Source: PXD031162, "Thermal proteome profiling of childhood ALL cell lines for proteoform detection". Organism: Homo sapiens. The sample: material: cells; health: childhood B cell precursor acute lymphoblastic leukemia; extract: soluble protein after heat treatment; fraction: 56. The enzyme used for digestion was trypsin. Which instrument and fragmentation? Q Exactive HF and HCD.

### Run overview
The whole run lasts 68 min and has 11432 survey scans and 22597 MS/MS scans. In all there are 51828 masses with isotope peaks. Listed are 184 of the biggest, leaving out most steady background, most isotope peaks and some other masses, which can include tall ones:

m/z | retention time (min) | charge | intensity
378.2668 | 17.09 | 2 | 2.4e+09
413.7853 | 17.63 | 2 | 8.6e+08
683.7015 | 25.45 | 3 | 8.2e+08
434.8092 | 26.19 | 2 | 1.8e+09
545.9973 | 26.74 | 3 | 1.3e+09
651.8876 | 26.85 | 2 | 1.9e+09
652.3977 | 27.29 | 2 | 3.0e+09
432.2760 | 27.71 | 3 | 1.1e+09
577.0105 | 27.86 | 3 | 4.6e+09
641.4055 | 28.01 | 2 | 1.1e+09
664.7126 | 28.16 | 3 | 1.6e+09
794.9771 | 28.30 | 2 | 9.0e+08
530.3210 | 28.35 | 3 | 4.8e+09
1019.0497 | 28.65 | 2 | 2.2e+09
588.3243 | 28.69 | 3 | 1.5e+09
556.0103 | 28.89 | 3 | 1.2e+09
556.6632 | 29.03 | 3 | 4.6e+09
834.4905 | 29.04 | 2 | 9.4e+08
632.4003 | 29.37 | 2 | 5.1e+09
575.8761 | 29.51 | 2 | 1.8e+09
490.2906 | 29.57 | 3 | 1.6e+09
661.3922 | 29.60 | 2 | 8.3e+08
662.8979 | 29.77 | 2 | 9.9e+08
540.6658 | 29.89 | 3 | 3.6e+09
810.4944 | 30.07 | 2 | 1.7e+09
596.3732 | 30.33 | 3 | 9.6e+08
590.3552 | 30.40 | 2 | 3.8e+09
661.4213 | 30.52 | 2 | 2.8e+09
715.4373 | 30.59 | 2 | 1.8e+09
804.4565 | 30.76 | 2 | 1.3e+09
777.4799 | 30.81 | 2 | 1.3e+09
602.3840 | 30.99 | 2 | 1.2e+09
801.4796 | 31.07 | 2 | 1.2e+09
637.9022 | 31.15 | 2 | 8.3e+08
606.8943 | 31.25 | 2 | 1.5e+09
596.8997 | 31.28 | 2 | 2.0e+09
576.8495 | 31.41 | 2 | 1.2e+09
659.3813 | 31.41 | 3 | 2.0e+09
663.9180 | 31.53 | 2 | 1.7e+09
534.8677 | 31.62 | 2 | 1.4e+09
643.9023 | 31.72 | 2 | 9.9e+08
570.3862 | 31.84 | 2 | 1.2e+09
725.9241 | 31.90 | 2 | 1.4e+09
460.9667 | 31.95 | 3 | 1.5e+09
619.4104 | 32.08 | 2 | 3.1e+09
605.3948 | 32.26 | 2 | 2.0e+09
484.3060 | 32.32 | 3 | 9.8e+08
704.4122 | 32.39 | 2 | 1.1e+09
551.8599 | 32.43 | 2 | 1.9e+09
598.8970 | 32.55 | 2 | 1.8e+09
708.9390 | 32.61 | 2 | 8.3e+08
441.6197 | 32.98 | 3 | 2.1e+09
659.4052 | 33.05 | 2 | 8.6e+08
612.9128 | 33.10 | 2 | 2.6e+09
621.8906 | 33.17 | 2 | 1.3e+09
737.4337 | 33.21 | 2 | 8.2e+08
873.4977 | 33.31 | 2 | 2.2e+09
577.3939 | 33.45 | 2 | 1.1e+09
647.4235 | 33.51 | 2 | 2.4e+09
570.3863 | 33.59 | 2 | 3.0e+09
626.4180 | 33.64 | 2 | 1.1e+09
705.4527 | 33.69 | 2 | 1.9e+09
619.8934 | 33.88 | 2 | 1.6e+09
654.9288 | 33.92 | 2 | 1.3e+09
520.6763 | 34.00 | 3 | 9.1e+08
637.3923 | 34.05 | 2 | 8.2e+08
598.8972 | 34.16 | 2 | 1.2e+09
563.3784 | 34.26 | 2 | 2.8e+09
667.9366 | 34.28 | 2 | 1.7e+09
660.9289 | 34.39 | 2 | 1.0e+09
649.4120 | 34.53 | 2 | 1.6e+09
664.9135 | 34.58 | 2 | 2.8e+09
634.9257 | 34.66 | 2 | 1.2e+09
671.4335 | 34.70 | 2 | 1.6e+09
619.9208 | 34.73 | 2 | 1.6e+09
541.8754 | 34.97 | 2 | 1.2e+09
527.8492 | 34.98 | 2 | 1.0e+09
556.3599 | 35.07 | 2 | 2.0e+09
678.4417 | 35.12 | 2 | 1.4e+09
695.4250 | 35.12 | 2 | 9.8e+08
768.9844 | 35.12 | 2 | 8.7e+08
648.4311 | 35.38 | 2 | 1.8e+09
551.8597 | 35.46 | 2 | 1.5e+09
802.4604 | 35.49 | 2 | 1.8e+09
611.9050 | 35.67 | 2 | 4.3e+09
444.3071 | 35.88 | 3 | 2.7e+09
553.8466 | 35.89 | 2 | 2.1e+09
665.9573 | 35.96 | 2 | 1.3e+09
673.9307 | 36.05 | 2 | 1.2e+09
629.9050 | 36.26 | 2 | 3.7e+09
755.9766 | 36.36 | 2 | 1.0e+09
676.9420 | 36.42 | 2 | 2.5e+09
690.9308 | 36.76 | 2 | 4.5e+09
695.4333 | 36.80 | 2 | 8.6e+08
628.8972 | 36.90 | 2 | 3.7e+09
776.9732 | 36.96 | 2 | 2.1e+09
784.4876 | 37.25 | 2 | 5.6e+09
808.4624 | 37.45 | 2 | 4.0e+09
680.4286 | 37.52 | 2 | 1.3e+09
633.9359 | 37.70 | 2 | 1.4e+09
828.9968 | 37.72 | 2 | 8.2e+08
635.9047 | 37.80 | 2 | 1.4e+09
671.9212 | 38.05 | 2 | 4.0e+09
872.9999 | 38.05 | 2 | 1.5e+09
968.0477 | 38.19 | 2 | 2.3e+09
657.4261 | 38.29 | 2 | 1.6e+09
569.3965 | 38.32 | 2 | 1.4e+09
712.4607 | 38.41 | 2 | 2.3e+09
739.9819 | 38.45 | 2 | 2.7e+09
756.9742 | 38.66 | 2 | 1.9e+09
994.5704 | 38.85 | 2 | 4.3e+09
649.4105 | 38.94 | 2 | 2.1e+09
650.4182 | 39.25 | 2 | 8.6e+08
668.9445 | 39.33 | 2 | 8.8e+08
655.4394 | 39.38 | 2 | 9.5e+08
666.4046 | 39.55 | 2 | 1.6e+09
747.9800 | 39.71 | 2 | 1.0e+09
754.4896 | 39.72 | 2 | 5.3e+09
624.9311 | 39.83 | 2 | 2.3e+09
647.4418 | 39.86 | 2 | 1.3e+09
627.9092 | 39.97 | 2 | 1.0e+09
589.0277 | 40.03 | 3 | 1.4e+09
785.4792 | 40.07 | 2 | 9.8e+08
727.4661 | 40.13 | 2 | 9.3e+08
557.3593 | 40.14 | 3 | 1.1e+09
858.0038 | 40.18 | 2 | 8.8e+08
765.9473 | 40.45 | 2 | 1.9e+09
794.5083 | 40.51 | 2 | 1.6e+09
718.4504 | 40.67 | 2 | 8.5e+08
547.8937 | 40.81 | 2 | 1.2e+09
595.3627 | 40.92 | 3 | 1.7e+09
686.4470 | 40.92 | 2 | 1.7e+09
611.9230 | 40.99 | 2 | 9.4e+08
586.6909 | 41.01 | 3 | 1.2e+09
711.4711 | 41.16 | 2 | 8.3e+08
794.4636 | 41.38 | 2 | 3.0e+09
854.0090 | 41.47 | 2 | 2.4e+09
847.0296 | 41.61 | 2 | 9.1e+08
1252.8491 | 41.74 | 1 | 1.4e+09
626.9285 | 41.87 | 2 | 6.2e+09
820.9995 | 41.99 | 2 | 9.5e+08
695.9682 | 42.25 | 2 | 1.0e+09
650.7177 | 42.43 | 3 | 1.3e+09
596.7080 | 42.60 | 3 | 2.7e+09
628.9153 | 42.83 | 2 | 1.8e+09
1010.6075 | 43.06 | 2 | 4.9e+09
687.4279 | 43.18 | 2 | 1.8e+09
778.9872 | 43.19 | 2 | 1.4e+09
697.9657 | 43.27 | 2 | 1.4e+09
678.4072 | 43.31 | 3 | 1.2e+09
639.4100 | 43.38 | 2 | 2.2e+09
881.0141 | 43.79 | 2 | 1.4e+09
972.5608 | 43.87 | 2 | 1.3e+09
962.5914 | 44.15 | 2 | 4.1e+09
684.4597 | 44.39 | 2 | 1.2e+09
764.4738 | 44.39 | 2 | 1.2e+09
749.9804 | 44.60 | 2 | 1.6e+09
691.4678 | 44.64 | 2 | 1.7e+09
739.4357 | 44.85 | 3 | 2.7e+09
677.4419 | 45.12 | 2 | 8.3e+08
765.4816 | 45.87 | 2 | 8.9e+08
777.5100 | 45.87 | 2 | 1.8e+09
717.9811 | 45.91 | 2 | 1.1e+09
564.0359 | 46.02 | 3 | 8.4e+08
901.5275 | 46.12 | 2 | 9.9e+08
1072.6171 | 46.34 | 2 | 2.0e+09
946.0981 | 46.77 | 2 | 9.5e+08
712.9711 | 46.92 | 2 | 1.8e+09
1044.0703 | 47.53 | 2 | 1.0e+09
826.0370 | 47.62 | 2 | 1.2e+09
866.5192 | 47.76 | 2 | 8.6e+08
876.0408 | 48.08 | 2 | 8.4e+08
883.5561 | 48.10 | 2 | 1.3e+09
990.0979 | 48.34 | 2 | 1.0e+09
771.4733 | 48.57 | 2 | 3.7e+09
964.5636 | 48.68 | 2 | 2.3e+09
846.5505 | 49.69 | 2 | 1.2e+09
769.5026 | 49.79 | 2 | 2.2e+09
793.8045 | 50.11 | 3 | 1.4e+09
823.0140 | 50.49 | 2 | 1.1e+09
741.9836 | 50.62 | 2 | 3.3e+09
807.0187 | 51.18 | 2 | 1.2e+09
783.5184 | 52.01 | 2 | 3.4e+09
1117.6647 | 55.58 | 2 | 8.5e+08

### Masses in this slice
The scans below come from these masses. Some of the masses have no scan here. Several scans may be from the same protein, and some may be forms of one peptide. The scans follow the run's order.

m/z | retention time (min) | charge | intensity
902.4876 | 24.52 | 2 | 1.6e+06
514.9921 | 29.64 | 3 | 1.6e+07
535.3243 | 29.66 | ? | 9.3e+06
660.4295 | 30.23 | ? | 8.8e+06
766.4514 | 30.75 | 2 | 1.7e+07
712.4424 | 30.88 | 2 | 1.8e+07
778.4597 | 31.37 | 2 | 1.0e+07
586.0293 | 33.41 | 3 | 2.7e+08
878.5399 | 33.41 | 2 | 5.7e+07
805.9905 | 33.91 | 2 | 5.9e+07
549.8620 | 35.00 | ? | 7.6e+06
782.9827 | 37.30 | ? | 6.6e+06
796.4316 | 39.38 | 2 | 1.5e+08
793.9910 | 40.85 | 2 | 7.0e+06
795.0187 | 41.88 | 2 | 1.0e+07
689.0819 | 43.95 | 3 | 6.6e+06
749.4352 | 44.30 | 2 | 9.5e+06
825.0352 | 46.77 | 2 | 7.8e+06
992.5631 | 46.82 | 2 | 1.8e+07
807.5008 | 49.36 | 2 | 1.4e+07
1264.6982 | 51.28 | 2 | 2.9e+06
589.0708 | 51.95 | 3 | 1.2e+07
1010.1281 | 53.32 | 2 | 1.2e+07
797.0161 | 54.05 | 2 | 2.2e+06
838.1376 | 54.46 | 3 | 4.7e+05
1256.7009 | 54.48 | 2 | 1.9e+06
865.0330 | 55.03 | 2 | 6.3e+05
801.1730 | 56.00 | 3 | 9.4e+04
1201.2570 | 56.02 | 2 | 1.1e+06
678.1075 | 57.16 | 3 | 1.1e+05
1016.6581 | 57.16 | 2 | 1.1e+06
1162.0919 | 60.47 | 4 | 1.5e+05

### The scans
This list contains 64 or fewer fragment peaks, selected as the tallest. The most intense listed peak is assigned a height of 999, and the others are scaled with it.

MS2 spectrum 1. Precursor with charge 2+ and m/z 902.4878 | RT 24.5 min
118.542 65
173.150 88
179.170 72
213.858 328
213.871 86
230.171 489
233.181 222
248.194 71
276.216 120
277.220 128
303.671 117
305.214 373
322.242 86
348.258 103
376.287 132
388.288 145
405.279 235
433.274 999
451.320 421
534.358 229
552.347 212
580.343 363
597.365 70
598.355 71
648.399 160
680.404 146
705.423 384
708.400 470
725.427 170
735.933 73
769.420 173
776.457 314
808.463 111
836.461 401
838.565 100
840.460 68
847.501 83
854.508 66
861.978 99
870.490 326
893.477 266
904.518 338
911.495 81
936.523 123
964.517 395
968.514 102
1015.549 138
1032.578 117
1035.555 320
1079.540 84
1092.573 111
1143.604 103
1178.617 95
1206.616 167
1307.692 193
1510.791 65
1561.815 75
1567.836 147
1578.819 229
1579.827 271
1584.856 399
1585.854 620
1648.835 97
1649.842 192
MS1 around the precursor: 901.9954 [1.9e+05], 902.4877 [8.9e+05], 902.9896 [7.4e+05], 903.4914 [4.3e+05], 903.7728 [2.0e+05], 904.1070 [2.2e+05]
Peaks accounted for: y1 +K(+304.21) (451.320); y2 +M(+15.99) (598.355); y4 +GN (769.420); y5 +A (840.460); y6 +A (911.495); y7 +G (968.514); b1 +(+304.21)-Q (433.274); b2 +F (580.343); b3 +Q (708.400); b4 +Q (836.461); b5 +G (893.477); b6 +A (964.517); b7 +A (1035.555); b8 +G (1092.573); b9 +N (1206.616); y2-CH4SO (534.358); y3-CH4SO (648.399); y4-CH4SO (705.423); y5-CH4SO (776.457); y6-CH4SO (847.501); y7-CH4SO (904.518); y8-CH4SO (1032.578); y8-NH3 (1079.540); a1 (405.279); a2 (552.347); a3 (680.404); a4 (808.463); a6 (936.523); a9 (1178.617); p-CH4SO²⁺ (870.490); tag ion (305.214)
What it could be:
  (+304.21)-QFQQGAAGNM(+15.99)K(+304.21) [0.99]
From: Signal recognition particle subunit SRP54 (SRP54, P61011)

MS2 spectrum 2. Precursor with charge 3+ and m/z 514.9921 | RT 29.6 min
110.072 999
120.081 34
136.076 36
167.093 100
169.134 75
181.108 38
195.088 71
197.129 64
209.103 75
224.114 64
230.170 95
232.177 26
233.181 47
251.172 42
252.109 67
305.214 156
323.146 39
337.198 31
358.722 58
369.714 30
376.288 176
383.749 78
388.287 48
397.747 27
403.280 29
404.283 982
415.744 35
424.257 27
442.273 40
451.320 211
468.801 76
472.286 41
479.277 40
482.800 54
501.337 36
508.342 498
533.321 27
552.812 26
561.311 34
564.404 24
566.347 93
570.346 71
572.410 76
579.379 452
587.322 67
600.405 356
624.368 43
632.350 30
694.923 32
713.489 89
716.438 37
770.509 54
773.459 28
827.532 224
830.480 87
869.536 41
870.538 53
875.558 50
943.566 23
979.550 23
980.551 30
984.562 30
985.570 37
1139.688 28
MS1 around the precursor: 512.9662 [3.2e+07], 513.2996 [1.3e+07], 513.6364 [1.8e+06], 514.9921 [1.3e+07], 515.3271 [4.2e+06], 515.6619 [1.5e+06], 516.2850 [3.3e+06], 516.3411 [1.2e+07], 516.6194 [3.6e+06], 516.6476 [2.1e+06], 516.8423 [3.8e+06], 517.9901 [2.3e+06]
Peaks accounted for: y1 +K(+304.21) (451.320); y2 +G (508.342); y3 +A (579.379); y4 +H (716.438); y4²⁺ (358.722); y5 +G (773.459); y6 +G (830.480); y6²⁺ (415.744); y7 +I (943.566); y7²⁺ (472.286); y9 +PV (1139.688); y9²⁺ (570.346); b1 +(+304.21)-V (404.283); b2 +P (501.337); b3 +V (600.405); b4 +I (713.489); b5 +G (770.509); b6 +G (827.532); b7²⁺ +H (482.800); a1 (376.288); a3 (572.410); internal-GH-CO (167.093); internal-PV-CO (169.134); internal-HA-CO (181.108); internal-GH (195.088); internal-PV (197.129); internal-HA (209.103); internal-GGH (252.109); internal-GGHA (323.146); internal-PVIGG (424.257); internal-PVIGGH (561.311); Imm-H (110.072); tag ion (305.214)
What it could be:
  (+304.21)-VPVIGGHAGK(+304.21) [0.99]
From: Malate dehydrogenase, mitochondrial (MDH2, P40926)

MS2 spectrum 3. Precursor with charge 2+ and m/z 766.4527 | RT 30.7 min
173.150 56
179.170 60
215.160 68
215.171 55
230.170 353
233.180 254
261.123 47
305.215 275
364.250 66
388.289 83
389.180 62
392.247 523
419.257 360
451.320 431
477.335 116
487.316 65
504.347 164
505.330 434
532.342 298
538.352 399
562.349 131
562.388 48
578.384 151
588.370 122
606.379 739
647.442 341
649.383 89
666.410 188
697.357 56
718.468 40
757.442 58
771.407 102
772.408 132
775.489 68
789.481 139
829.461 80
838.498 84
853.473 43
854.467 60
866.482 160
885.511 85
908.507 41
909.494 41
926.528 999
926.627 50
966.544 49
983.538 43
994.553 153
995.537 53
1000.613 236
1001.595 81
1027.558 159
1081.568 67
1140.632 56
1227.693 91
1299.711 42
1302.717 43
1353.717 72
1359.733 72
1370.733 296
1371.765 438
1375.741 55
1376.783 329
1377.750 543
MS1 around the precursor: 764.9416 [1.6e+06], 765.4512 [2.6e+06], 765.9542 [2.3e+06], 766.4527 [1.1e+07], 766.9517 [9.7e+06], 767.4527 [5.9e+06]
Peaks accounted for: y1 +K(+304.21) (451.320); y2 +S (538.352); y3 +Q (666.410); y5 +PY (926.528); b1 +(+304.21)-S (392.247); b2 +L (505.330); b3 +T (606.379); b6 +PYQ (994.553); y3-NH3 (649.383); y5-NH3 (909.494); b2-H2O (487.316); b3-H2O (588.370); a1 (364.250); a2 (477.335); a3 (578.384); p-H2O²⁺ (757.442); internal-PY (261.123); internal-PYQ (389.180); tag ion (305.215)
What it could be:
  (+304.21)-SLTPYQSK(+304.21) [0.99]
From: Replication protein A 70 kDa DNA-binding subunit (RPA1, P27694)

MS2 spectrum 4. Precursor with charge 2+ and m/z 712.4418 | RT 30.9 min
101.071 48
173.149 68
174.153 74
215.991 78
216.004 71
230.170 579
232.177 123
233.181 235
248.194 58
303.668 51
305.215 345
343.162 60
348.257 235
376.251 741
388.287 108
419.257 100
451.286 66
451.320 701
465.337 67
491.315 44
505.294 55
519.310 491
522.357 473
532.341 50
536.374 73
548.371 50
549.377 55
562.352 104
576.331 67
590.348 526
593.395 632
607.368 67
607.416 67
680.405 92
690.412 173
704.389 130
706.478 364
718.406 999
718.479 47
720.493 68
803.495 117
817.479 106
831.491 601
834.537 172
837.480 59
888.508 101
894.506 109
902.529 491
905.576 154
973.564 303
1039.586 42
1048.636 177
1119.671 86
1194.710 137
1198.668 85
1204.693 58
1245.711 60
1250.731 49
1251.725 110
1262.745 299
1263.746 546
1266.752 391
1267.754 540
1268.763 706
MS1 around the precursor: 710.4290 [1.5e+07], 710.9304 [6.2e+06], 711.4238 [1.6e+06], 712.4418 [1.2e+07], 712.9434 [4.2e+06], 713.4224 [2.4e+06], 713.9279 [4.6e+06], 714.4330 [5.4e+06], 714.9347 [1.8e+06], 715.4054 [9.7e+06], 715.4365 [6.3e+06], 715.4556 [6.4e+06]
Peaks accounted for: y1 +K(+304.21) (451.320); y2 +A (522.357); y3 +A (593.395); y4 +I (706.478); y5 +Q (834.537); y6 +A (905.576); y7 +E(+14.02) (1048.636); b1 +(+304.21)-A (376.251); b2 +E(+14.02) (519.310); b3 +A (590.348); b4 +Q (718.406); b5 +I (831.491); b6 +A (902.529); b7 +A (973.564); a1 (348.257); a2 (491.315); a3 (562.352); a4 (690.412); a5 (803.495); internal-E(+14.02)AQ (343.162); Imm-Q (101.071); tag ion (305.215)
What it could be:
  (+304.21)-AE(+14.02)AQIAAK(+304.21) [0.90]
From: Aspartate aminotransferase, mitochondrial (GOT2, P00505)

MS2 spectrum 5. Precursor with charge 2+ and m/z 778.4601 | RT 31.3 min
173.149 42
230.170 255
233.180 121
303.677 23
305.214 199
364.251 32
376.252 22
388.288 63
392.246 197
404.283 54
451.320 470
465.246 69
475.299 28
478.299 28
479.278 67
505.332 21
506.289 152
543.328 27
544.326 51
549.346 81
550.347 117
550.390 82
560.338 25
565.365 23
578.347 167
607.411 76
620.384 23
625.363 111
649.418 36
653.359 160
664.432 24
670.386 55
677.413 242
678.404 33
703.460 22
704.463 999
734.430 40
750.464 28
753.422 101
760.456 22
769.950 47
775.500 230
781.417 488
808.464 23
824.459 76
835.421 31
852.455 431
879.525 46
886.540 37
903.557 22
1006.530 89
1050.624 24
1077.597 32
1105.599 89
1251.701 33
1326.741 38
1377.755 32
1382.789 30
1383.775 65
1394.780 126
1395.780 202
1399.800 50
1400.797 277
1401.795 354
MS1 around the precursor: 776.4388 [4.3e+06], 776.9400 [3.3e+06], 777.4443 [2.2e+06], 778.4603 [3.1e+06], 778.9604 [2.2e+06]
Peaks accounted for: y1 +K(+304.21) (451.320); y2 +V (550.390); y3 +G (607.411); y4 +P (704.463); y5 +A (775.500); y6 +Q (903.557); y7 +F (1050.624); b1 +(+304.21)-S (392.246); b2 +N (506.289); b3 +F (653.359); b4 +Q (781.417); b5 +A (852.455); b7 +PG (1006.530); b8 +V (1105.599); y6-NH3 (886.540); b5-NH3 (835.421); a1 (364.251); a2 (478.299); a3 (625.363); a4 (753.422); a5 (824.459); a8 (1077.597); p-NH3²⁺ (769.950); tag ion (305.214)
What it could be:
  (+304.21)-SNFQAPGVK(+304.21) [0.99]
From: Zinc finger CCHC domain-containing protein 8 (ZCCHC8, Q6NZY4)

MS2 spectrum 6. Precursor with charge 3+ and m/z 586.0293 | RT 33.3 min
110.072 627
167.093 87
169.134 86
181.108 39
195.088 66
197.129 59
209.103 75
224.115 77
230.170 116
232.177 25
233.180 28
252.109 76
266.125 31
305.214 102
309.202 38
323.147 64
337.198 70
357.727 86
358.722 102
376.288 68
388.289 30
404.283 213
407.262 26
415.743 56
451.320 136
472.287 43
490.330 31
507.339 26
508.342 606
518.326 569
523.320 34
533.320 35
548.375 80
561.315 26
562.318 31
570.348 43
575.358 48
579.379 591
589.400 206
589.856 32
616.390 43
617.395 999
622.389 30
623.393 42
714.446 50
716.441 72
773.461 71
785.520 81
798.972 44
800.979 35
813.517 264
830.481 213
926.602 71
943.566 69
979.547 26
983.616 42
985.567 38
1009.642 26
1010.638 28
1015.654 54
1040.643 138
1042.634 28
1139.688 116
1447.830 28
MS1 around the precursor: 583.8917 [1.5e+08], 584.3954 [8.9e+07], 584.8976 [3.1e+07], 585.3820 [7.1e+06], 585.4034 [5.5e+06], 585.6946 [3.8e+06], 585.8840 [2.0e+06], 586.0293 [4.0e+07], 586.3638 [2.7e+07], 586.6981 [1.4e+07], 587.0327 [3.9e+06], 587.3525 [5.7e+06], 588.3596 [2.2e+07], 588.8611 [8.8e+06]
Relative to scan 2, this peptide measures about 213.11 Da heavier. Recurring here: scan 2's y4²⁺, y5, y6, y6²⁺, y7, y7²⁺, y9 and y9²⁺. Shifted by that mass: that scan's b2 to 714.446 (b4 here), b3 to 813.517 (b5 here), b4 to 926.602 (b6 here), b5 to 983.616 (b7 here), b6 to 1040.643 (b8 here).
Peaks accounted for: y1 +K(+304.21) (451.320); y2 +G (508.342); y3 +A (579.379); y4 +H (716.441); y4²⁺ (358.722); y5 +G (773.461); y6 +G (830.481); y6²⁺ (415.743); y7 +I (943.566); y7²⁺ (472.287); y8 +V (1042.634); y9 +P (1139.688); y9²⁺ (570.348); b1 +(+304.21)-V (404.283); b2 +N (518.326); b3 +V (617.395); b4 +P (714.446); b5 +V (813.517); b6 +I (926.602); b7 +G (983.616); b8 +G (1040.643); a1 (376.288); a2 (490.330); a3 (589.400); a5 (785.520); internal-GH-CO (167.093); internal-VP-CO (169.134); internal-HA-CO (181.108); internal-GH (195.088); internal-VP (197.129); internal-HA (209.103); internal-GGH (252.109); internal-GHA (266.125); internal-GGHA (323.147); internal-PVIGGH (561.315); Imm-H (110.072); tag ion (305.214)
What it could be:
  (+304.21)-VNVPVIGGHAGK(+304.21) [0.99]
From: Malate dehydrogenase, mitochondrial (MDH2, P40926)

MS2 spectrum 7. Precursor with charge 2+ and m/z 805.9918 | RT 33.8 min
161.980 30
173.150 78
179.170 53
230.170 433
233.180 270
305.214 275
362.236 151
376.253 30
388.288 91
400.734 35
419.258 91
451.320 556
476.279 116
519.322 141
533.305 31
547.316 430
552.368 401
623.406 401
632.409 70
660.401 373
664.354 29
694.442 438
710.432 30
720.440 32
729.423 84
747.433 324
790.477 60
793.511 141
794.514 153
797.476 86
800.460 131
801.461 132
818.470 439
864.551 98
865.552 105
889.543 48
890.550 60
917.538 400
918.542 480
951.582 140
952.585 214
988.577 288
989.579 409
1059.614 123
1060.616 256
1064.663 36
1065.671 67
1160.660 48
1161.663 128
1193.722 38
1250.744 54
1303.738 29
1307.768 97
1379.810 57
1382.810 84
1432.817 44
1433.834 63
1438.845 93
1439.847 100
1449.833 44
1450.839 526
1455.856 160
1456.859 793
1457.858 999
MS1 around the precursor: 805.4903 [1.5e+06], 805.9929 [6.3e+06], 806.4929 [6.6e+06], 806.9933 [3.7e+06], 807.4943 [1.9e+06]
Peaks accounted for: y1 +K(+304.21) (451.320); y2 +T (552.368); y3 +A (623.406); y4 +A (694.442); y5 +V (793.511); y6 +A (864.551); y7 +S (951.582); y8 +L (1064.663); b1 +(+304.21)-G (362.236); b2 +G (419.258); b3 +G (476.279); b4 +A (547.316); b5 +L (660.401); b6 +S (747.433); b7 +A (818.470); b8 +V (917.538); b9 +A (988.577); b10 +A (1059.614); b11 +T (1160.660); b6-H2O (729.423); b7-H2O (800.460); a4 (519.322); a5 (632.409); a7 (790.477); a8 (889.543); p-NH3²⁺ (797.476); tag ion (305.214); b7-H2O+i (801.461); y6+i (865.552)
What it could be:
  (+304.21)-GGGALSAVAATK(+304.21) [0.99]
From: Signal recognition particle subunit SRP54 (SRP54, P61011)

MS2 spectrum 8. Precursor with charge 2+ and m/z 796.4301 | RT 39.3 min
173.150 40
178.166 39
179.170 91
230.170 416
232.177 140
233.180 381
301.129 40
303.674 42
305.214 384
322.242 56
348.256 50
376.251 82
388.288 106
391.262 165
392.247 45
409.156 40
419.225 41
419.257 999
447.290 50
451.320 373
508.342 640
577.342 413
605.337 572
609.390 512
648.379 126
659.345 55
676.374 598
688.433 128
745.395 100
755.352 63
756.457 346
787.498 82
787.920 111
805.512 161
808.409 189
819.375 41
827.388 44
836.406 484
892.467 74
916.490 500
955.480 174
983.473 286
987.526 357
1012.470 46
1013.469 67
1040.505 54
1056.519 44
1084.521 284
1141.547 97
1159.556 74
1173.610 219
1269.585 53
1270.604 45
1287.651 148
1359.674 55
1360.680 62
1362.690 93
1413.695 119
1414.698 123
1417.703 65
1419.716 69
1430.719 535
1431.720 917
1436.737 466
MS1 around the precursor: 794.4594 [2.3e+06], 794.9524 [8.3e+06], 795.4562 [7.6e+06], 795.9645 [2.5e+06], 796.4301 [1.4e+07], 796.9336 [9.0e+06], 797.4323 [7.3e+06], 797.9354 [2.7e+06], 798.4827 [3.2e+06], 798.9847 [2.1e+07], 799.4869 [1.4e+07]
Peaks accounted for: y1 +K(+304.21) (451.320); y2 +G (508.342); y3 +T (609.390); y4 +F (756.457); y5 +C(+57.02) (916.490); y6 +A (987.526); y7 +W (1173.610); b1 +(+304.21)-N (419.257); b2 +W (605.337); b3 +A (676.374); b4 +C(+57.02) (836.406); b5 +F (983.473); b6 +T (1084.521); b7 +G (1141.547); b3-NH3 (659.345); b4-NH3 (819.375); a1 (391.262); a2 (577.342); a3 (648.379); a4 (808.409); a5 (955.480); a6 (1056.519); p-NH3²⁺ (787.920); internal-C(+57.02)FT (409.156); tag ion (305.214)
What it could be:
  (+304.21)-NWAC(+57.02)FTGK(+304.21) [0.99]
From: Dipeptidyl peptidase 1 (CTSC, P53634)

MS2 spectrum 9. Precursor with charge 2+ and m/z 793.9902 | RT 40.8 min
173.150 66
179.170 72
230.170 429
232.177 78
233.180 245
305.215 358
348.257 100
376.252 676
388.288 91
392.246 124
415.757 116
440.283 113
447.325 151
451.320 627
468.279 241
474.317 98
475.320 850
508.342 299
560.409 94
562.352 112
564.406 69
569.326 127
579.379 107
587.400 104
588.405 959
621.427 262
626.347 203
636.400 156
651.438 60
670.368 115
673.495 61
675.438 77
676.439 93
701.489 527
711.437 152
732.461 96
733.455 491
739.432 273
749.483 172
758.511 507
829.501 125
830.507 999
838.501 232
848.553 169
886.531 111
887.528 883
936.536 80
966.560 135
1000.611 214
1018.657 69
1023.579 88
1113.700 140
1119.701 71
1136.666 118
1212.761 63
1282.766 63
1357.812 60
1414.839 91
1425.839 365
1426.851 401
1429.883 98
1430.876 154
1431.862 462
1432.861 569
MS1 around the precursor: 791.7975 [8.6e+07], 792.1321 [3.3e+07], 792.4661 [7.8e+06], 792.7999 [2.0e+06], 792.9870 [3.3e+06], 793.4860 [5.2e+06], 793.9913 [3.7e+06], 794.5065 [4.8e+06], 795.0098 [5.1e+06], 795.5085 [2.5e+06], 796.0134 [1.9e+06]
Peaks accounted for: y1 +K(+304.21) (451.320); y2 +L (564.406); y3 +G (621.427); y4 +Q (749.483); y5 +V (848.553); y7 +GI (1018.657); y8 +T (1119.701); b1 +(+304.21)-Y (468.279); b2 +T (569.326); b3 +G (626.347); b4 +I (739.432); b5 +V (838.501); b6 +Q (966.560); b7 +G (1023.579); b8 +L (1136.666); y4-NH3 (732.461); a1 (440.283); a4 (711.437); tag ion (305.215)
What it could be:
  (+304.21)-YTGIVQGLK(+304.21) [0.99]
From: Importin subunit beta-1 (KPNB1, Q14974)

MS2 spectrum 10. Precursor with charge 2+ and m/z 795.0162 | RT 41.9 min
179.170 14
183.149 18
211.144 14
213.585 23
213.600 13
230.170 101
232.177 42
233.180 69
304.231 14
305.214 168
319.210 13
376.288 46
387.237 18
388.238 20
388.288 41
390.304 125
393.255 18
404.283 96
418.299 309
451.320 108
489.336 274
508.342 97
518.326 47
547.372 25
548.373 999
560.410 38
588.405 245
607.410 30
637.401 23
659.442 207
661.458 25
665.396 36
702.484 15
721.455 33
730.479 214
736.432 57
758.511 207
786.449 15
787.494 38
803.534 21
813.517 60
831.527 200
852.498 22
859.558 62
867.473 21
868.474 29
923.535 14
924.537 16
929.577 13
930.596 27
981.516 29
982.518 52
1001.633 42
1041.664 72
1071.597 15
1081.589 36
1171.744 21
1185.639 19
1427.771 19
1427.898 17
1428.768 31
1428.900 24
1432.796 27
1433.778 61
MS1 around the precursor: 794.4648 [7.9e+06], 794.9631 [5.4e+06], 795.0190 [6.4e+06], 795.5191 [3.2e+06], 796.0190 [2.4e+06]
Peaks accounted for: y1 +K(+304.21) (451.320); y2 +P (548.373); y3 +I (661.458); y4 +P (758.511); y5 +T (859.558); y6 +A (930.596); y7 +A (1001.633); y9 +AV (1171.744); b1 +(+304.21)-I (418.299); b2 +A (489.336); b3 +V (588.405); b4 +A (659.442); b5 +A (730.479); b6 +T (831.527); b8 +PI (1041.664); b6-H2O (813.517); a1 (390.304); a3 (560.410); a5 (702.484); a6 (803.534); internal-PI-CO (183.149); internal-PI (211.144); tag ion (305.214)
What it could be:
  (+304.21)-IAVAATPIPK(+304.21) [0.99]
From: Dipeptidyl peptidase 1 (CTSC, P53634)

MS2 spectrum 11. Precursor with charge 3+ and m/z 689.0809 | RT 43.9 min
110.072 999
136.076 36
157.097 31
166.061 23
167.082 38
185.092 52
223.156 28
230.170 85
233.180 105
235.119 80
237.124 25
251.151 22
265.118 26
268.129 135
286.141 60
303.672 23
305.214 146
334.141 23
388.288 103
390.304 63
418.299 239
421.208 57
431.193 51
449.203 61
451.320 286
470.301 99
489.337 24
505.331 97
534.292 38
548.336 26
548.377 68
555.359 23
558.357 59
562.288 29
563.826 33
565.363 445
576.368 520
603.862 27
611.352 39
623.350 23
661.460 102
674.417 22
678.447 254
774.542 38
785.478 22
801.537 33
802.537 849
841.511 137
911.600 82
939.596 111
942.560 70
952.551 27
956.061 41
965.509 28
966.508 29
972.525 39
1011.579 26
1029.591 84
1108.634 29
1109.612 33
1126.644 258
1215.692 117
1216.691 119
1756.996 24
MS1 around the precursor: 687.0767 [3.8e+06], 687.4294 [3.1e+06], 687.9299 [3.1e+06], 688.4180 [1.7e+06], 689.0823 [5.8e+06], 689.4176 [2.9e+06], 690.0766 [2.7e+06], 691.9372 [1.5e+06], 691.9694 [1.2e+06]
Peaks accounted for: y1 +K(+304.21) (451.320); y2 +N (565.363); y3 +L (678.447); y4 +Y (841.511); y5 +T (942.560); y6 +S (1029.591); y7 +P (1126.644); y7²⁺ (563.826); b1 +(+304.21)-I (418.299); b2 +S (505.331); b3 +A (576.368); b5 +IL (802.537); b6 +H (939.596); b6²⁺ (470.301); y2-NH3 (548.336); y6-H2O (1011.579); y7-H2O (1108.634); y7-NH3 (1109.612); y8-H2O²⁺ (623.350); b3-H2O (558.357); b9-H2O²⁺ (603.862); a1 (390.304); a3 (548.377); a5 (774.542); a6 (911.600); internal-PS-CO (157.097); internal-PS-H2O (167.082); internal-PS (185.092); internal-LH-CO (223.156); internal-HP (235.119); internal-TY-CO (237.124); internal-LH (251.151); internal-TY (265.118); internal-PST-H2O (268.129); internal-PST (286.141); internal-PSTY (449.203); internal-PSTYL (562.288); Imm-H (110.072); Imm-Y (136.076); tag ion (305.214)
What it could be:
  (+304.21)-ISAILHPSTYLNK(+304.21) [0.99]
From: WD repeat-containing protein 36 (WDR36, Q8NI36)

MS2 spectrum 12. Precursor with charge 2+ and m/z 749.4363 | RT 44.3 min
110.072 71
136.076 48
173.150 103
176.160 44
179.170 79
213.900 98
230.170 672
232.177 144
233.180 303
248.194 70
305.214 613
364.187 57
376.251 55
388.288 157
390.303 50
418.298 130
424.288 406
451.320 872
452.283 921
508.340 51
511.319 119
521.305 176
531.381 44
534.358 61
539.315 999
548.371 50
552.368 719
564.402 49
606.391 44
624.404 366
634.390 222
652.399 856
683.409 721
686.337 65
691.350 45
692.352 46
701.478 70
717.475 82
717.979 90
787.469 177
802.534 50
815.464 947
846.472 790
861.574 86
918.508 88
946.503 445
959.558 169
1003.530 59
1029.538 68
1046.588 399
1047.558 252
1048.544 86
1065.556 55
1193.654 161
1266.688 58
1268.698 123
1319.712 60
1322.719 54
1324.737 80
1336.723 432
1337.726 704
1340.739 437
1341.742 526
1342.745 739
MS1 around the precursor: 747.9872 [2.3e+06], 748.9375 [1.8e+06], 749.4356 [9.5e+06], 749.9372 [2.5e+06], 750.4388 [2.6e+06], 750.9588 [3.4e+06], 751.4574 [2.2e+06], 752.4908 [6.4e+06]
Peaks accounted for: y1 +K(+304.21) (451.320); y2 +T (552.368); y3 +M (683.409); y4 +Y (846.472); y5 +I (959.558); y6 +S (1046.588); b1 +(+304.21)-F (452.283); b2 +S (539.315); b3 +I (652.399); b4 +Y (815.464); b5 +M (946.503); b6 +T (1047.558); y2-H2O (534.358); b2-H2O (521.305); b3-H2O (634.390); b6-H2O (1029.538); a1 (424.288); a2 (511.319); a3 (624.404); a4 (787.469); a5 (918.508); internal-SIY (364.187); Imm-Y (136.076); tag ion (305.214)
What it could be:
  (+304.21)-FSIYMTK(+304.21) [0.99]
From: Aspartate aminotransferase, mitochondrial (GOT2, P00505)

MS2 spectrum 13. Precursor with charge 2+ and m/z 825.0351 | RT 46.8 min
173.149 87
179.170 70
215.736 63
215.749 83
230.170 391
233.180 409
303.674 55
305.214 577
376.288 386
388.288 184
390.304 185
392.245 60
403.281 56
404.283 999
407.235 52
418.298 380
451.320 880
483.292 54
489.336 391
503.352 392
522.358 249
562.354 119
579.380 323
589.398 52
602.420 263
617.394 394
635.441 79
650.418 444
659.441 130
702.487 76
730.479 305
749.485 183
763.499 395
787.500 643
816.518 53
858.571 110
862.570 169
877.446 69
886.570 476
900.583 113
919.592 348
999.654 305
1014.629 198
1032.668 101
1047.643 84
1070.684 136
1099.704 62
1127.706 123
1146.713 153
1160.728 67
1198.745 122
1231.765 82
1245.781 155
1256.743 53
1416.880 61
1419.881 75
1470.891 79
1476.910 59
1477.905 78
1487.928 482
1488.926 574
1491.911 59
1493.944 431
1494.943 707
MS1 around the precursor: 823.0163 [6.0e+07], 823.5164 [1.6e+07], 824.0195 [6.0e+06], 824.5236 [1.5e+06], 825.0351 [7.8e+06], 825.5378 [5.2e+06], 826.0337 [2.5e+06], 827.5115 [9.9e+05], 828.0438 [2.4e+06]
Peaks accounted for: y1 +K(+304.21) (451.320); y2 +Q (579.380); y3 +A (650.418); y4 +L (763.499); y5 +V (862.570); y6 +G (919.592); y7 +L (1032.668); y8 +N (1146.713); y9 +V (1245.781); b1 +(+304.21)-V (404.283); b2 +V (503.352); b3 +N (617.394); b4 +L (730.479); b5 +G (787.500); b6 +V (886.570); b7 +L (999.654); b8 +A (1070.684); b9 +Q (1198.745); y2-NH3 (562.354); a1 (376.288); a3 (589.398); a4 (702.487); a6 (858.571); p-NH3²⁺ (816.518); tag ion (305.214)
What it could be:
  (+304.21)-VVNLGVLAQK(+304.21) [0.99]
From: WD repeat-containing protein 36 (WDR36, Q8NI36)

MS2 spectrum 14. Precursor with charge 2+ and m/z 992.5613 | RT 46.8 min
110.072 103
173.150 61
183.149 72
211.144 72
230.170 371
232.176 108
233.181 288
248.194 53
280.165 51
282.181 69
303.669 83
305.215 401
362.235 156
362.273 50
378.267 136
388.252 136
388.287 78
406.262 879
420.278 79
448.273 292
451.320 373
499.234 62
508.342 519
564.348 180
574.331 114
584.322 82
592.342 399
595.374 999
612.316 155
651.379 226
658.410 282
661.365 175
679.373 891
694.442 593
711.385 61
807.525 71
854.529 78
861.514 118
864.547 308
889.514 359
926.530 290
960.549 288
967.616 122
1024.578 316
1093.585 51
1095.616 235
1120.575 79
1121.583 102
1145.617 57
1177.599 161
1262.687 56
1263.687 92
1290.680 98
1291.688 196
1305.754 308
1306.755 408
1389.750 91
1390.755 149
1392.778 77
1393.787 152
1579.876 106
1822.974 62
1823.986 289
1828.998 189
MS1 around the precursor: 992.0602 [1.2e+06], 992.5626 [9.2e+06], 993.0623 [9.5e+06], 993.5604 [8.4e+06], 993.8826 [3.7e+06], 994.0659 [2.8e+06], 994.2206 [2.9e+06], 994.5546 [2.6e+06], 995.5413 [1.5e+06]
Peaks accounted for: y1 +K(+304.21) (451.320); y2 +G (508.342); y3 +S (595.374); y4 +V (694.442); y5 +I (807.525); y6 +G (864.547); y7 +C(+57.02) (1024.578); y8 +A (1095.616); y10 +PL (1305.754); y11 +S (1392.778); b1 +(+304.21)-T (406.262); b2 +W (592.342); b3 +S (679.373); b5 +PL (889.514); b6 +A (960.549); b7 +C(+57.02) (1120.575); b8 +G (1177.599); b9 +I (1290.680); b10 +V (1389.750); b2-H2O (574.331); b3-H2O (661.365); a1 (378.267); a2 (564.348); a3 (651.379); a5 (861.514); a9 (1262.687); internal-PL-CO (183.149); internal-PL (211.144); internal-PLA (282.181); internal-PLAC(+57.02)G (499.234); internal-PLAC(+57.02)GI (612.316); tag ion (305.215); b7+i (1121.583); y10+i (1306.755); b10+i (1390.755)
What it could be:
  (+304.21)-TWSPLAC(+57.02)GIVSGK(+304.21) [0.99]
From: Voltage-gated potassium channel subunit beta-2 (KCNAB2, Q13303)

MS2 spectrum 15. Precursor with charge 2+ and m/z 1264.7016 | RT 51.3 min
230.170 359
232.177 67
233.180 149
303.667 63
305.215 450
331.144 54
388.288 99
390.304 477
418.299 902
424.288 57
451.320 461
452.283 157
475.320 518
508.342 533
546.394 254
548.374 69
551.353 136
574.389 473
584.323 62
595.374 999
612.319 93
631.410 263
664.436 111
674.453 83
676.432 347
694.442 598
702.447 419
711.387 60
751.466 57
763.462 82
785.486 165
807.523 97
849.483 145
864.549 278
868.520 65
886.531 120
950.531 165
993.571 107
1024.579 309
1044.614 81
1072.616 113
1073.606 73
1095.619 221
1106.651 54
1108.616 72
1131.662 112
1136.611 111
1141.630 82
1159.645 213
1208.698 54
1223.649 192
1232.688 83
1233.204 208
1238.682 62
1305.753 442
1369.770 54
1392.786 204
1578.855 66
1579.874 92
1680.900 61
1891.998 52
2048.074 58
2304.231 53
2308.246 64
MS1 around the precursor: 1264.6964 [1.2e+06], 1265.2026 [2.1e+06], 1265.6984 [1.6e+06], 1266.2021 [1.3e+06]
Relative to scan 14, this peptide measures about 544.28 Da heavier. The peaks in common include that scan's y3, y4, y5, y6, y7, y8, y10 and y11. Shifted by that mass: that scan's b1 to 950.531 (b7 here), b2 to 1136.611 (b8 here), b3 to 1223.649 (b9 here).
Peaks accounted for: y1 +K(+304.21) (451.320); y2 +G (508.342); y3 +S (595.374); y4 +V (694.442); y5 +I (807.523); y6 +G (864.549); y7 +C(+57.02) (1024.579); y8 +A (1095.619); y9 +L (1208.698); y10 +P (1305.753); y11 +S (1392.786); y12 +W (1578.855); b1 +(+304.21)-I (418.299); b2 +G (475.320); b3 +V (574.389); b4 +G (631.410); b5 +A (702.447); b6 +M(+15.99) (849.483); b7 +T (950.531); b8 +W (1136.611); b9 +S (1223.649); y4-H2O (676.432); b6-CH4SO (785.486); b7-CH4SO (886.531); b8-CH4SO (1072.616); b9-CH4SO (1159.645); a1 (390.304); a3 (546.394); a5 (674.453); a8 (1108.616); internal-C(+57.02)GI (331.144); internal-PLAC(+57.02)GI (612.319); tag ion (305.215)
What it could be:
  (+304.21)-IGVGAM(+15.99)TWSPLAC(+57.02)GIVSGK(+304.21) [0.99]
From: Voltage-gated potassium channel subunit beta-2 (KCNAB2, Q13303)

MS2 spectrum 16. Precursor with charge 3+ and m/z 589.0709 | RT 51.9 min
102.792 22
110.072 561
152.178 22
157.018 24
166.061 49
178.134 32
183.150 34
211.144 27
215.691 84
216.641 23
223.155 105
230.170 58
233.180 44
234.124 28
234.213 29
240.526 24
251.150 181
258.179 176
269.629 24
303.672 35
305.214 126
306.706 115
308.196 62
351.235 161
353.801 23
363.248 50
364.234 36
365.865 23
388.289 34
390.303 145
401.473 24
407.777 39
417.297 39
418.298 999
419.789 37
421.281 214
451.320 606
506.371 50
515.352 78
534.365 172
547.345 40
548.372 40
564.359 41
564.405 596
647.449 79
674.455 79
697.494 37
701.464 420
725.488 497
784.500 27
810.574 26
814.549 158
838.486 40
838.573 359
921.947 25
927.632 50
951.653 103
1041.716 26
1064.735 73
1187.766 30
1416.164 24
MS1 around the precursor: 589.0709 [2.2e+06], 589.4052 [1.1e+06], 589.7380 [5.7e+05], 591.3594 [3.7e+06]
Peaks accounted for: y1 +K(+304.21) (451.320); y2 +L (564.405); y3 +H (701.464); y3²⁺ (351.235); y4 +I (814.549); y4²⁺ (407.777); y5 +I (927.632); y9²⁺ (674.455); b1 +(+304.21)-L (418.298); b2 +P (515.352); b4 +PI (725.488); b5 +L (838.573); b6 +I (951.653); b7 +I (1064.735); a1 (390.303); a4 (697.494); a5 (810.574); internal-PI-CO (183.150); internal-PI (211.144); internal-IH-CO (223.155); internal-IH (251.150); internal-PPI (308.196); internal-IIH (364.234); internal-PPIL (421.281); internal-PPILI (534.365); internal-PPILII (647.449); Imm-H (110.072); tag ion (305.214)
What it could be:
  (+304.21)-LPPILIIHLK(+304.21) [0.99]
From: Ubiquitin carboxyl-terminal hydrolase 32 (USP32, Q8NFA0)

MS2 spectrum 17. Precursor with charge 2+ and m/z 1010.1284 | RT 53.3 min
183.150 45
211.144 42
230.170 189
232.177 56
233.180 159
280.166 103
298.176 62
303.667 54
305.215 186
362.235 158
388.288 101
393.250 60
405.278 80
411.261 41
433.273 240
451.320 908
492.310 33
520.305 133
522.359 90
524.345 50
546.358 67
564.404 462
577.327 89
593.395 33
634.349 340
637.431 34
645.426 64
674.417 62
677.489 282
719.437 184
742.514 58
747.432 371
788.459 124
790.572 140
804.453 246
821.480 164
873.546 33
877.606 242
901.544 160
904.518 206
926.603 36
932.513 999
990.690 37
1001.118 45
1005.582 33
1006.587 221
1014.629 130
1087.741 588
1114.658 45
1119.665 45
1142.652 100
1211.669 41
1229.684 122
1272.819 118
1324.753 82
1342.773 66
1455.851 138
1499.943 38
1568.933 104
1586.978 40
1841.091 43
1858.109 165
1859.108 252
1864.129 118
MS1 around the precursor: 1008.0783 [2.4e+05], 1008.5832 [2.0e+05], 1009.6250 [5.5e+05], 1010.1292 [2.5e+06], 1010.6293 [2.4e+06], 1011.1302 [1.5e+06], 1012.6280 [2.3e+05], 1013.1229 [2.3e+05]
Peaks accounted for: y1 +K(+304.21) (451.320); y2 +L (564.404); y3 +L (677.489); y4 +L (790.572); y5 +S (877.606); y6 +L (990.690); y7 +P (1087.741); y9 +GQ (1272.819); y12 +GGI (1499.943); y13 +S (1586.978); b1 +(+304.21)-G (362.235); b2 +A (433.273); b3 +S (520.305); b4 +G (577.327); b5 +G (634.349); b6 +I (747.432); b7 +G (804.453); b8 +Q (932.513); b10 +PL (1142.652); b11 +S (1229.684); b12 +L (1342.773); b13 +L (1455.851); b14 +L (1568.933); b11-H2O (1211.669); b12-H2O (1324.753); a2 (405.278); a3 (492.310); a6 (719.437); a8 (904.518); a10 (1114.658); p-H2O²⁺ (1001.118); internal-PL-CO (183.150); internal-PL (211.144); internal-PLS-H2O (280.166); internal-PLS (298.176); internal-PLSL (411.261); internal-PLSLL (524.345); internal-PLSLLL (637.431); tag ion (305.215)
What it could be:
  (+304.21)-GASGGIGQPLSLLLK(+304.21) [0.99]
From: Malate dehydrogenase, mitochondrial (MDH2, P40926)

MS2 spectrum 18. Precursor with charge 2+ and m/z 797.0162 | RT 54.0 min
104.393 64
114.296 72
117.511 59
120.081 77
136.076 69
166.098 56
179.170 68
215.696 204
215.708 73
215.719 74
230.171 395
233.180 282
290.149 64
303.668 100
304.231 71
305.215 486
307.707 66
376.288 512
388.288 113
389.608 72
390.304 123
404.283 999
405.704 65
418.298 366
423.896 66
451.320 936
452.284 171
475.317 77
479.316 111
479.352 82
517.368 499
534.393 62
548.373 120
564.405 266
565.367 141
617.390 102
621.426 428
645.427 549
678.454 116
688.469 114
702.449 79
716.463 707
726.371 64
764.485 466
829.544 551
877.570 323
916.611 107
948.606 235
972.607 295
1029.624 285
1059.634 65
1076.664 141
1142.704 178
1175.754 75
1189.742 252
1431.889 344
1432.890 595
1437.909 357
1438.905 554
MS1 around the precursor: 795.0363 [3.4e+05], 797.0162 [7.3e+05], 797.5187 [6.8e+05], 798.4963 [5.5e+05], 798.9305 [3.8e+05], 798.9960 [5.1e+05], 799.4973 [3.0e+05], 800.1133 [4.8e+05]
Peaks accounted for: y1 +K(+304.21) (451.320); y2 +L (564.405); y3 +G (621.426); y4 +E(+14.02) (764.485); y5 +L (877.570); y6 +A (948.606); y7 +Q (1076.664); y8 +L (1189.742); b1 +(+304.21)-V (404.283); b2 +L (517.368); b3 +Q (645.427); b4 +A (716.463); b5 +L (829.544); b6 +E(+14.02) (972.607); b7 +G (1029.624); b8 +L (1142.704); y7-NH3 (1059.634); a1 (376.288); a4 (688.469); tag ion (305.215)
What it could be:
  (+304.21)-VLQALE(+14.02)GLK(+304.21) [0.90]
From: Small ribosomal subunit protein eS19 (RPS19, P39019)

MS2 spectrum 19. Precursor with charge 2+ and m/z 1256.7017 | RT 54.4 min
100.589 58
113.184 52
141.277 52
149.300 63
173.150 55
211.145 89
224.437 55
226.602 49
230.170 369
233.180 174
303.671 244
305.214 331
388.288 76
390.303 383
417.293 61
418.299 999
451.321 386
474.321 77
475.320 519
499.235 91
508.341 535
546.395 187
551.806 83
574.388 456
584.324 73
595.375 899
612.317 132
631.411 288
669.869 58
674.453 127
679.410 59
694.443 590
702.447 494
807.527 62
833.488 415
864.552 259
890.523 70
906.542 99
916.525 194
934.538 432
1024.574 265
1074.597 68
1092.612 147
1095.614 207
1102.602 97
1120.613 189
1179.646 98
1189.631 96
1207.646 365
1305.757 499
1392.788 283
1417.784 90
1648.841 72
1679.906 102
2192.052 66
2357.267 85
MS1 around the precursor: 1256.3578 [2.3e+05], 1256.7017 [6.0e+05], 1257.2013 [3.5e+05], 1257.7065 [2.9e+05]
Relative to scan 15, this peptide measures about 16.00 Da lighter. Recurring here: that scan's y3, y4, y5, y6, y7, y8, y10 and y11. Shifted by that mass: scan 15's b6 to 833.488, b7 to 934.538, b8 to 1120.613, b9 to 1207.646.
Peaks accounted for: y1 +K(+304.21) (451.321); y2 +G (508.341); y3 +S (595.375); y4 +V (694.443); y5 +I (807.527); y6 +G (864.552); y7 +C(+57.02) (1024.574); y8 +A (1095.614); y10 +PL (1305.757); y11 +S (1392.788); y13 +TW (1679.906); b1 +(+304.21)-I (418.299); b2 +G (475.320); b3 +V (574.388); b4 +G (631.411); b5 +A (702.447); b6 +M (833.488); b7 +T (934.538); b8 +W (1120.613); b9 +S (1207.646); b11 +PL (1417.784); b13 +AC(+57.02) (1648.841); b7-H2O (916.525); b8-H2O (1102.602); b9-H2O (1189.631); a1 (390.303); a3 (546.395); a5 (674.453); a7 (906.542); a9 (1179.646); internal-PL (211.145); internal-PLAC(+57.02)G (499.235); internal-PLAC(+57.02)GI (612.317); tag ion (305.214)
What it could be:
  (+304.21)-IGVGAMTWSPLAC(+57.02)GIVSGK(+304.21) [0.99]
From: Voltage-gated potassium channel subunit beta-2 (KCNAB2, Q13303)

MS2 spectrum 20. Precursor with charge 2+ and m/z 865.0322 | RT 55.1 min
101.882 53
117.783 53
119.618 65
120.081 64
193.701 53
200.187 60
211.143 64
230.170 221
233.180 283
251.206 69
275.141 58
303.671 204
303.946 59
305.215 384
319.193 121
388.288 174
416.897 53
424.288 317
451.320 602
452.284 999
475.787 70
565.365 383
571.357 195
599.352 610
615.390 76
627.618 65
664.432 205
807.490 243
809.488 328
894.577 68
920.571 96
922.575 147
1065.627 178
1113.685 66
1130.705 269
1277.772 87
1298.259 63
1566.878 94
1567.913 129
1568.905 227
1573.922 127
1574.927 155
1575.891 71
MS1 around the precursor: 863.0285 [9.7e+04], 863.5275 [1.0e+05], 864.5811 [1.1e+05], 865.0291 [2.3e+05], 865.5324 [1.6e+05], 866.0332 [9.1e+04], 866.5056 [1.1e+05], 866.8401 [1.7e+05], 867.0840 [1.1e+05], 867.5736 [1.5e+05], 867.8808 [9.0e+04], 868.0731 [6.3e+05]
Peaks accounted for: y1 +K(+304.21) (451.320); y2 +N (565.365); y3 +V (664.432); y4 +E(+14.02) (807.490); y5 +I (920.571); y7 +PL (1130.705); y8 +F (1277.772); b1 +(+304.21)-F (452.284); b2 +F (599.352); b4 +PL (809.488); b5 +I (922.575); b6 +E(+14.02) (1065.627); y7-NH3 (1113.685); a1 (424.288); a2 (571.357); a5 (894.577); internal-PL (211.143); Imm-F (120.081); tag ion (305.215)
What it could be:
  (+304.21)-FFPLIE(+14.02)VNK(+304.21) [0.90]
From: Replication protein A 70 kDa DNA-binding subunit (RPA1, P27694)

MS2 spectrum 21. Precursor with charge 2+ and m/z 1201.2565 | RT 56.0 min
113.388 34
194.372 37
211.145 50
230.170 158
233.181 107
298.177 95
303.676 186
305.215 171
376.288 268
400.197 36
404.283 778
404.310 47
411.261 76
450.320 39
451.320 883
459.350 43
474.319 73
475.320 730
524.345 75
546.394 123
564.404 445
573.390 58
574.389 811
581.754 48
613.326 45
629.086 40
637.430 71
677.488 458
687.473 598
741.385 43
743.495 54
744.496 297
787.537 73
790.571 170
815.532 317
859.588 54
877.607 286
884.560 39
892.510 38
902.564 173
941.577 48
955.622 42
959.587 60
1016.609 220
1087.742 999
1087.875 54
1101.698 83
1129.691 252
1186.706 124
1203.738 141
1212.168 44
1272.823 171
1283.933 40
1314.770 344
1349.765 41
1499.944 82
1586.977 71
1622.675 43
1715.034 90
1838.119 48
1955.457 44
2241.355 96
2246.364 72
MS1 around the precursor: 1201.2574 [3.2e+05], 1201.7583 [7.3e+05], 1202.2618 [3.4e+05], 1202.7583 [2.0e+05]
Relative to scan 17, the neutral mass is about 382.26 Da heavier. Recurring here: scan 17's y2, y3, y4, y5, y7, y9, y12 and y13. Moved by the same mass: that scan's b1 to 744.496 (b5 here), b2 to 815.532 (b6 here), b3 to 902.564 (b7 here), b4 to 959.587 (b8 here), b5 to 1016.609 (b9 here).
Peaks accounted for: y1 +K(+304.21) (451.320); y2 +L (564.404); y3 +L (677.488); y4 +L (790.571); y5 +S (877.607); y7 +PL (1087.742); y9 +GQ (1272.823); y12 +GGI (1499.944); y13 +S (1586.977); y15 +GA (1715.034); b1 +(+304.21)-V (404.283); b2 +A (475.320); b3 +V (574.389); b4 +L (687.473); b5 +G (744.496); b6 +A (815.532); b7 +S (902.564); b8 +G (959.587); b9 +G (1016.609); b10 +I (1129.691); b11 +G (1186.706); b12 +Q (1314.770); b17 (1838.119); y5-H2O (859.588); b7-H2O (884.560); b8-H2O (941.577); a1 (376.288); a3 (546.394); a6 (787.537); a10 (1101.698); internal-PL (211.145); internal-PLS (298.177); internal-PLSL (411.261); internal-PLSLL (524.345); internal-PLSLLL (637.430); tag ion (305.215)
What it could be:
  (+304.21)-VAVLGASGGIGQPLSLLLK(+304.21) [0.99]
From: Malate dehydrogenase, mitochondrial (MDH2, P40926)

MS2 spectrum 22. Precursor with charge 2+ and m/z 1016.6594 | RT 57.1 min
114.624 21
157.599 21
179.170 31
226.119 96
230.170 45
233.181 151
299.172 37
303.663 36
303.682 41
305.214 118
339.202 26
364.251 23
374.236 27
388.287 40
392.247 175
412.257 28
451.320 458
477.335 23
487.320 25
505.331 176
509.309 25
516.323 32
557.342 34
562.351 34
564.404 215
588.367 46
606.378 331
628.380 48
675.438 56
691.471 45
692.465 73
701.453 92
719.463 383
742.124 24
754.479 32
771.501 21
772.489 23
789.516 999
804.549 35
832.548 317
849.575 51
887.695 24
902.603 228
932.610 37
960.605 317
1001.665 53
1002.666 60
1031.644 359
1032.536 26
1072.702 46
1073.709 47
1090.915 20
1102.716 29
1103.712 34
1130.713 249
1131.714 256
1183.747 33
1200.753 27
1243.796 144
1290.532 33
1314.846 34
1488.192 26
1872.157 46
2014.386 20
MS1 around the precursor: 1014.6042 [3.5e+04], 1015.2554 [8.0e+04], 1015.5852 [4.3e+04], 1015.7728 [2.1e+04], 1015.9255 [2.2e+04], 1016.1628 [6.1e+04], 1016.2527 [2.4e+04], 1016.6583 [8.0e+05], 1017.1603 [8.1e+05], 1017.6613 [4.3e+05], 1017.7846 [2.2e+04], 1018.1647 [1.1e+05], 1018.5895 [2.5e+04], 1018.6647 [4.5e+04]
Peaks accounted for: y1 +K(+304.21) (451.320); y2 +I (564.404); y3 +Q (692.465); y4 +P (789.516); y5 +L (902.603); y6 +V (1001.665); y7 +A (1072.702); b1 +(+304.21)-S (392.247); b2 +L (505.331); b3 +T (606.378); b4 +L (719.463); b5 +L (832.548); b6 +Q (960.605); b7 +A (1031.644); b8 +V (1130.713); b9 +L (1243.796); y3-NH3 (675.438); y4-H2O (771.501); y4-NH3 (772.489); y8-NH3 (1183.747); b2-H2O (487.320); b3-H2O (588.367); b4-H2O (701.453); a1 (364.251); a2 (477.335); a4 (691.471); a5 (804.549); a6 (932.610); a8 (1102.716); internal-PQ (226.119); internal-QAV (299.172); internal-LPQ (339.202); internal-LQAV (412.257); tag ion (305.214); y6+i (1002.666); y7+i (1073.709); a8+i (1103.712); b8+i (1131.714)
What it could be:
  (+304.21)-SLTLLQAVLPQIK(+304.21) [0.99]
From: Rho GTPase-activating protein 44 (ARHGAP44, Q17R89)

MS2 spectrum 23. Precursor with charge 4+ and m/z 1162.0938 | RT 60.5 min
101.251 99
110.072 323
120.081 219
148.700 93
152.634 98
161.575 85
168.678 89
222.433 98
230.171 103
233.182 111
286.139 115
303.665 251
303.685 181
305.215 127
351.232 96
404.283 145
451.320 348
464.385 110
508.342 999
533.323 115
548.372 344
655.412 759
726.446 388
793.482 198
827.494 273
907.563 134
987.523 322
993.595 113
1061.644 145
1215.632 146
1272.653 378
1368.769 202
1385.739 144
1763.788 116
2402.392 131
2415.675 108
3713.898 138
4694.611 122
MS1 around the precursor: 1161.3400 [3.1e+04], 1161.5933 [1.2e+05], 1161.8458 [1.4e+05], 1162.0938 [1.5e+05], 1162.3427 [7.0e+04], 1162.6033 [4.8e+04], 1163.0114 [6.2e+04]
Peaks accounted for: y1 +K(+304.21) (451.320); y2 +G (508.342); y3 +F (655.412); y4 +A (726.446); y5 +T (827.494); y6 +C(+57.02) (987.523); y8 +DL (1215.632); y9 +G (1272.653); y10 +I (1385.739); b1 +(+304.21)-V (404.283); b2 +E (533.323); b4 +FI (793.482); b6 +LS (993.595); b9 +FID (1368.769); internal-IGD (286.139); Imm-H (110.072); Imm-F (120.081); tag ion (305.215)
What it could be:
  (+304.21)-VEFILSFIDHIAGDEDHTDGVVAC(+57.02)AAGLIGDLC(+57.02)TAFGK(+304.21) isolated at M+3 [0.90]
From: Importin subunit beta-1 (KPNB1, Q14974)

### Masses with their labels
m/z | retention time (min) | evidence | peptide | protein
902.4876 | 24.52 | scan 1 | (+304.21)-QFQQGAAGNM(+15.99)K(+304.21) | SRP54
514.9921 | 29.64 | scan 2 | (+304.21)-VPVIGGHAGK(+304.21) | MDH2
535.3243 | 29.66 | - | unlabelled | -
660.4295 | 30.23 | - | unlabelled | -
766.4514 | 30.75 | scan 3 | (+304.21)-SLTPYQSK(+304.21) | RPA1
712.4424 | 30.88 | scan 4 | (+304.21)-AE(+14.02)AQIAAK(+304.21) | GOT2
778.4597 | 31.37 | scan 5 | (+304.21)-SNFQAPGVK(+304.21) | ZCCHC8
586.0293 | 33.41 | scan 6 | (+304.21)-VNVPVIGGHAGK(+304.21) | MDH2
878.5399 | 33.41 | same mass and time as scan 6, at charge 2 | (+304.21)-VNVPVIGGHAGK(+304.21) | MDH2
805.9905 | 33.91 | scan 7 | (+304.21)-GGGALSAVAATK(+304.21) | SRP54
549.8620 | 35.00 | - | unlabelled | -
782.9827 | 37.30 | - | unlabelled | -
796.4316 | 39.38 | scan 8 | (+304.21)-NWAC(+57.02)FTGK(+304.21) | CTSC
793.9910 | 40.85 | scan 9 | (+304.21)-YTGIVQGLK(+304.21) | KPNB1
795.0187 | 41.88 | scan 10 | (+304.21)-IAVAATPIPK(+304.21) | CTSC
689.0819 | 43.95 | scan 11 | (+304.21)-ISAILHPSTYLNK(+304.21) | WDR36
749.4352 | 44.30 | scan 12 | (+304.21)-FSIYMTK(+304.21) | GOT2
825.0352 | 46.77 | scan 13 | (+304.21)-VVNLGVLAQK(+304.21) | WDR36
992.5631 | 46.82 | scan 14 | (+304.21)-TWSPLAC(+57.02)GIVSGK(+304.21) | KCNAB2
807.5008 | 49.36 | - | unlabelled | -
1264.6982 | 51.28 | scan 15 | (+304.21)-IGVGAM(+15.99)TWSPLAC(+57.02)GIVSGK(+304.21) | KCNAB2
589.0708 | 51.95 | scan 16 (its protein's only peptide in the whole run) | (+304.21)-LPPILIIHLK(+304.21) | USP32 (rests on one peptide)
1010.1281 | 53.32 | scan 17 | (+304.21)-GASGGIGQPLSLLLK(+304.21) | MDH2
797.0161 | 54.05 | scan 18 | (+304.21)-VLQALE(+14.02)GLK(+304.21) | RPS19
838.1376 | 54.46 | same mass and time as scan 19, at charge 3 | (+304.21)-IGVGAMTWSPLAC(+57.02)GIVSGK(+304.21) | KCNAB2
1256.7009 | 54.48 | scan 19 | (+304.21)-IGVGAMTWSPLAC(+57.02)GIVSGK(+304.21) | KCNAB2
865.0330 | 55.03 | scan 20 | (+304.21)-FFPLIE(+14.02)VNK(+304.21) | RPA1
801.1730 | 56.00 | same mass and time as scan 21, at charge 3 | (+304.21)-VAVLGASGGIGQPLSLLLK(+304.21) | MDH2
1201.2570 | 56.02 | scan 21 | (+304.21)-VAVLGASGGIGQPLSLLLK(+304.21) | MDH2
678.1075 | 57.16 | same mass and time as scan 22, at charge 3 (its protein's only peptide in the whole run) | (+304.21)-SLTLLQAVLPQIK(+304.21) | ARHGAP44 (rests on one peptide)
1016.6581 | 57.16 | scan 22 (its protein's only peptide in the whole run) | (+304.21)-SLTLLQAVLPQIK(+304.21) | ARHGAP44 (rests on one peptide)
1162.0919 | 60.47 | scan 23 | (+304.21)-VEFILSFIDHIAGDEDHTDGVVAC(+57.02)AAGLIGDLC(+57.02)TAFGK(+304.21) isolated at M+3 | KPNB1

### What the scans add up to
- Scans 1 and 7: 2 peptides of Signal recognition particle subunit SRP54 (SRP54, P61011). These scans cover residues 256-267 and 486-496 of its 504 residues.
- Scans 2, 6, 17 and 21: 4 peptides of Malate dehydrogenase, mitochondrial (MDH2, P40926). These scans cover residues 27-45 and 192-203 of its 338 residues.
- Scans 3 and 20: 2 peptides of Replication protein A 70 kDa DNA-binding subunit (RPA1, P27694). These scans cover residues 189-196 and 245-253 of its 616 residues.
- Scans 4 and 12: 2 peptides of Aspartate aminotransferase, mitochondrial (GOT2, P00505). These scans cover residues 83-90 and 398-404 of its 430 residues.
- Scans 8 and 10: 2 peptides of Dipeptidyl peptidase 1 (CTSC, P53634). These scans cover residues 133-140 and 453-462 of its 463 residues.
- Scans 9 and 23: 2 peptides of Importin subunit beta-1 (KPNB1, Q14974). These scans cover residues 769-777 and 794-831 of its 876 residues.
- Scans 11 and 13: 2 peptides of WD repeat-containing protein 36 (WDR36, Q8NI36). These scans cover residues 151-163 and 759-768 of its 895 residues.
- Scans 14, 15 and 19: 2 peptides of Voltage-gated potassium channel subunit beta-2 (KCNAB2, Q13303). These scans cover residues 236-254 of its 367 residues.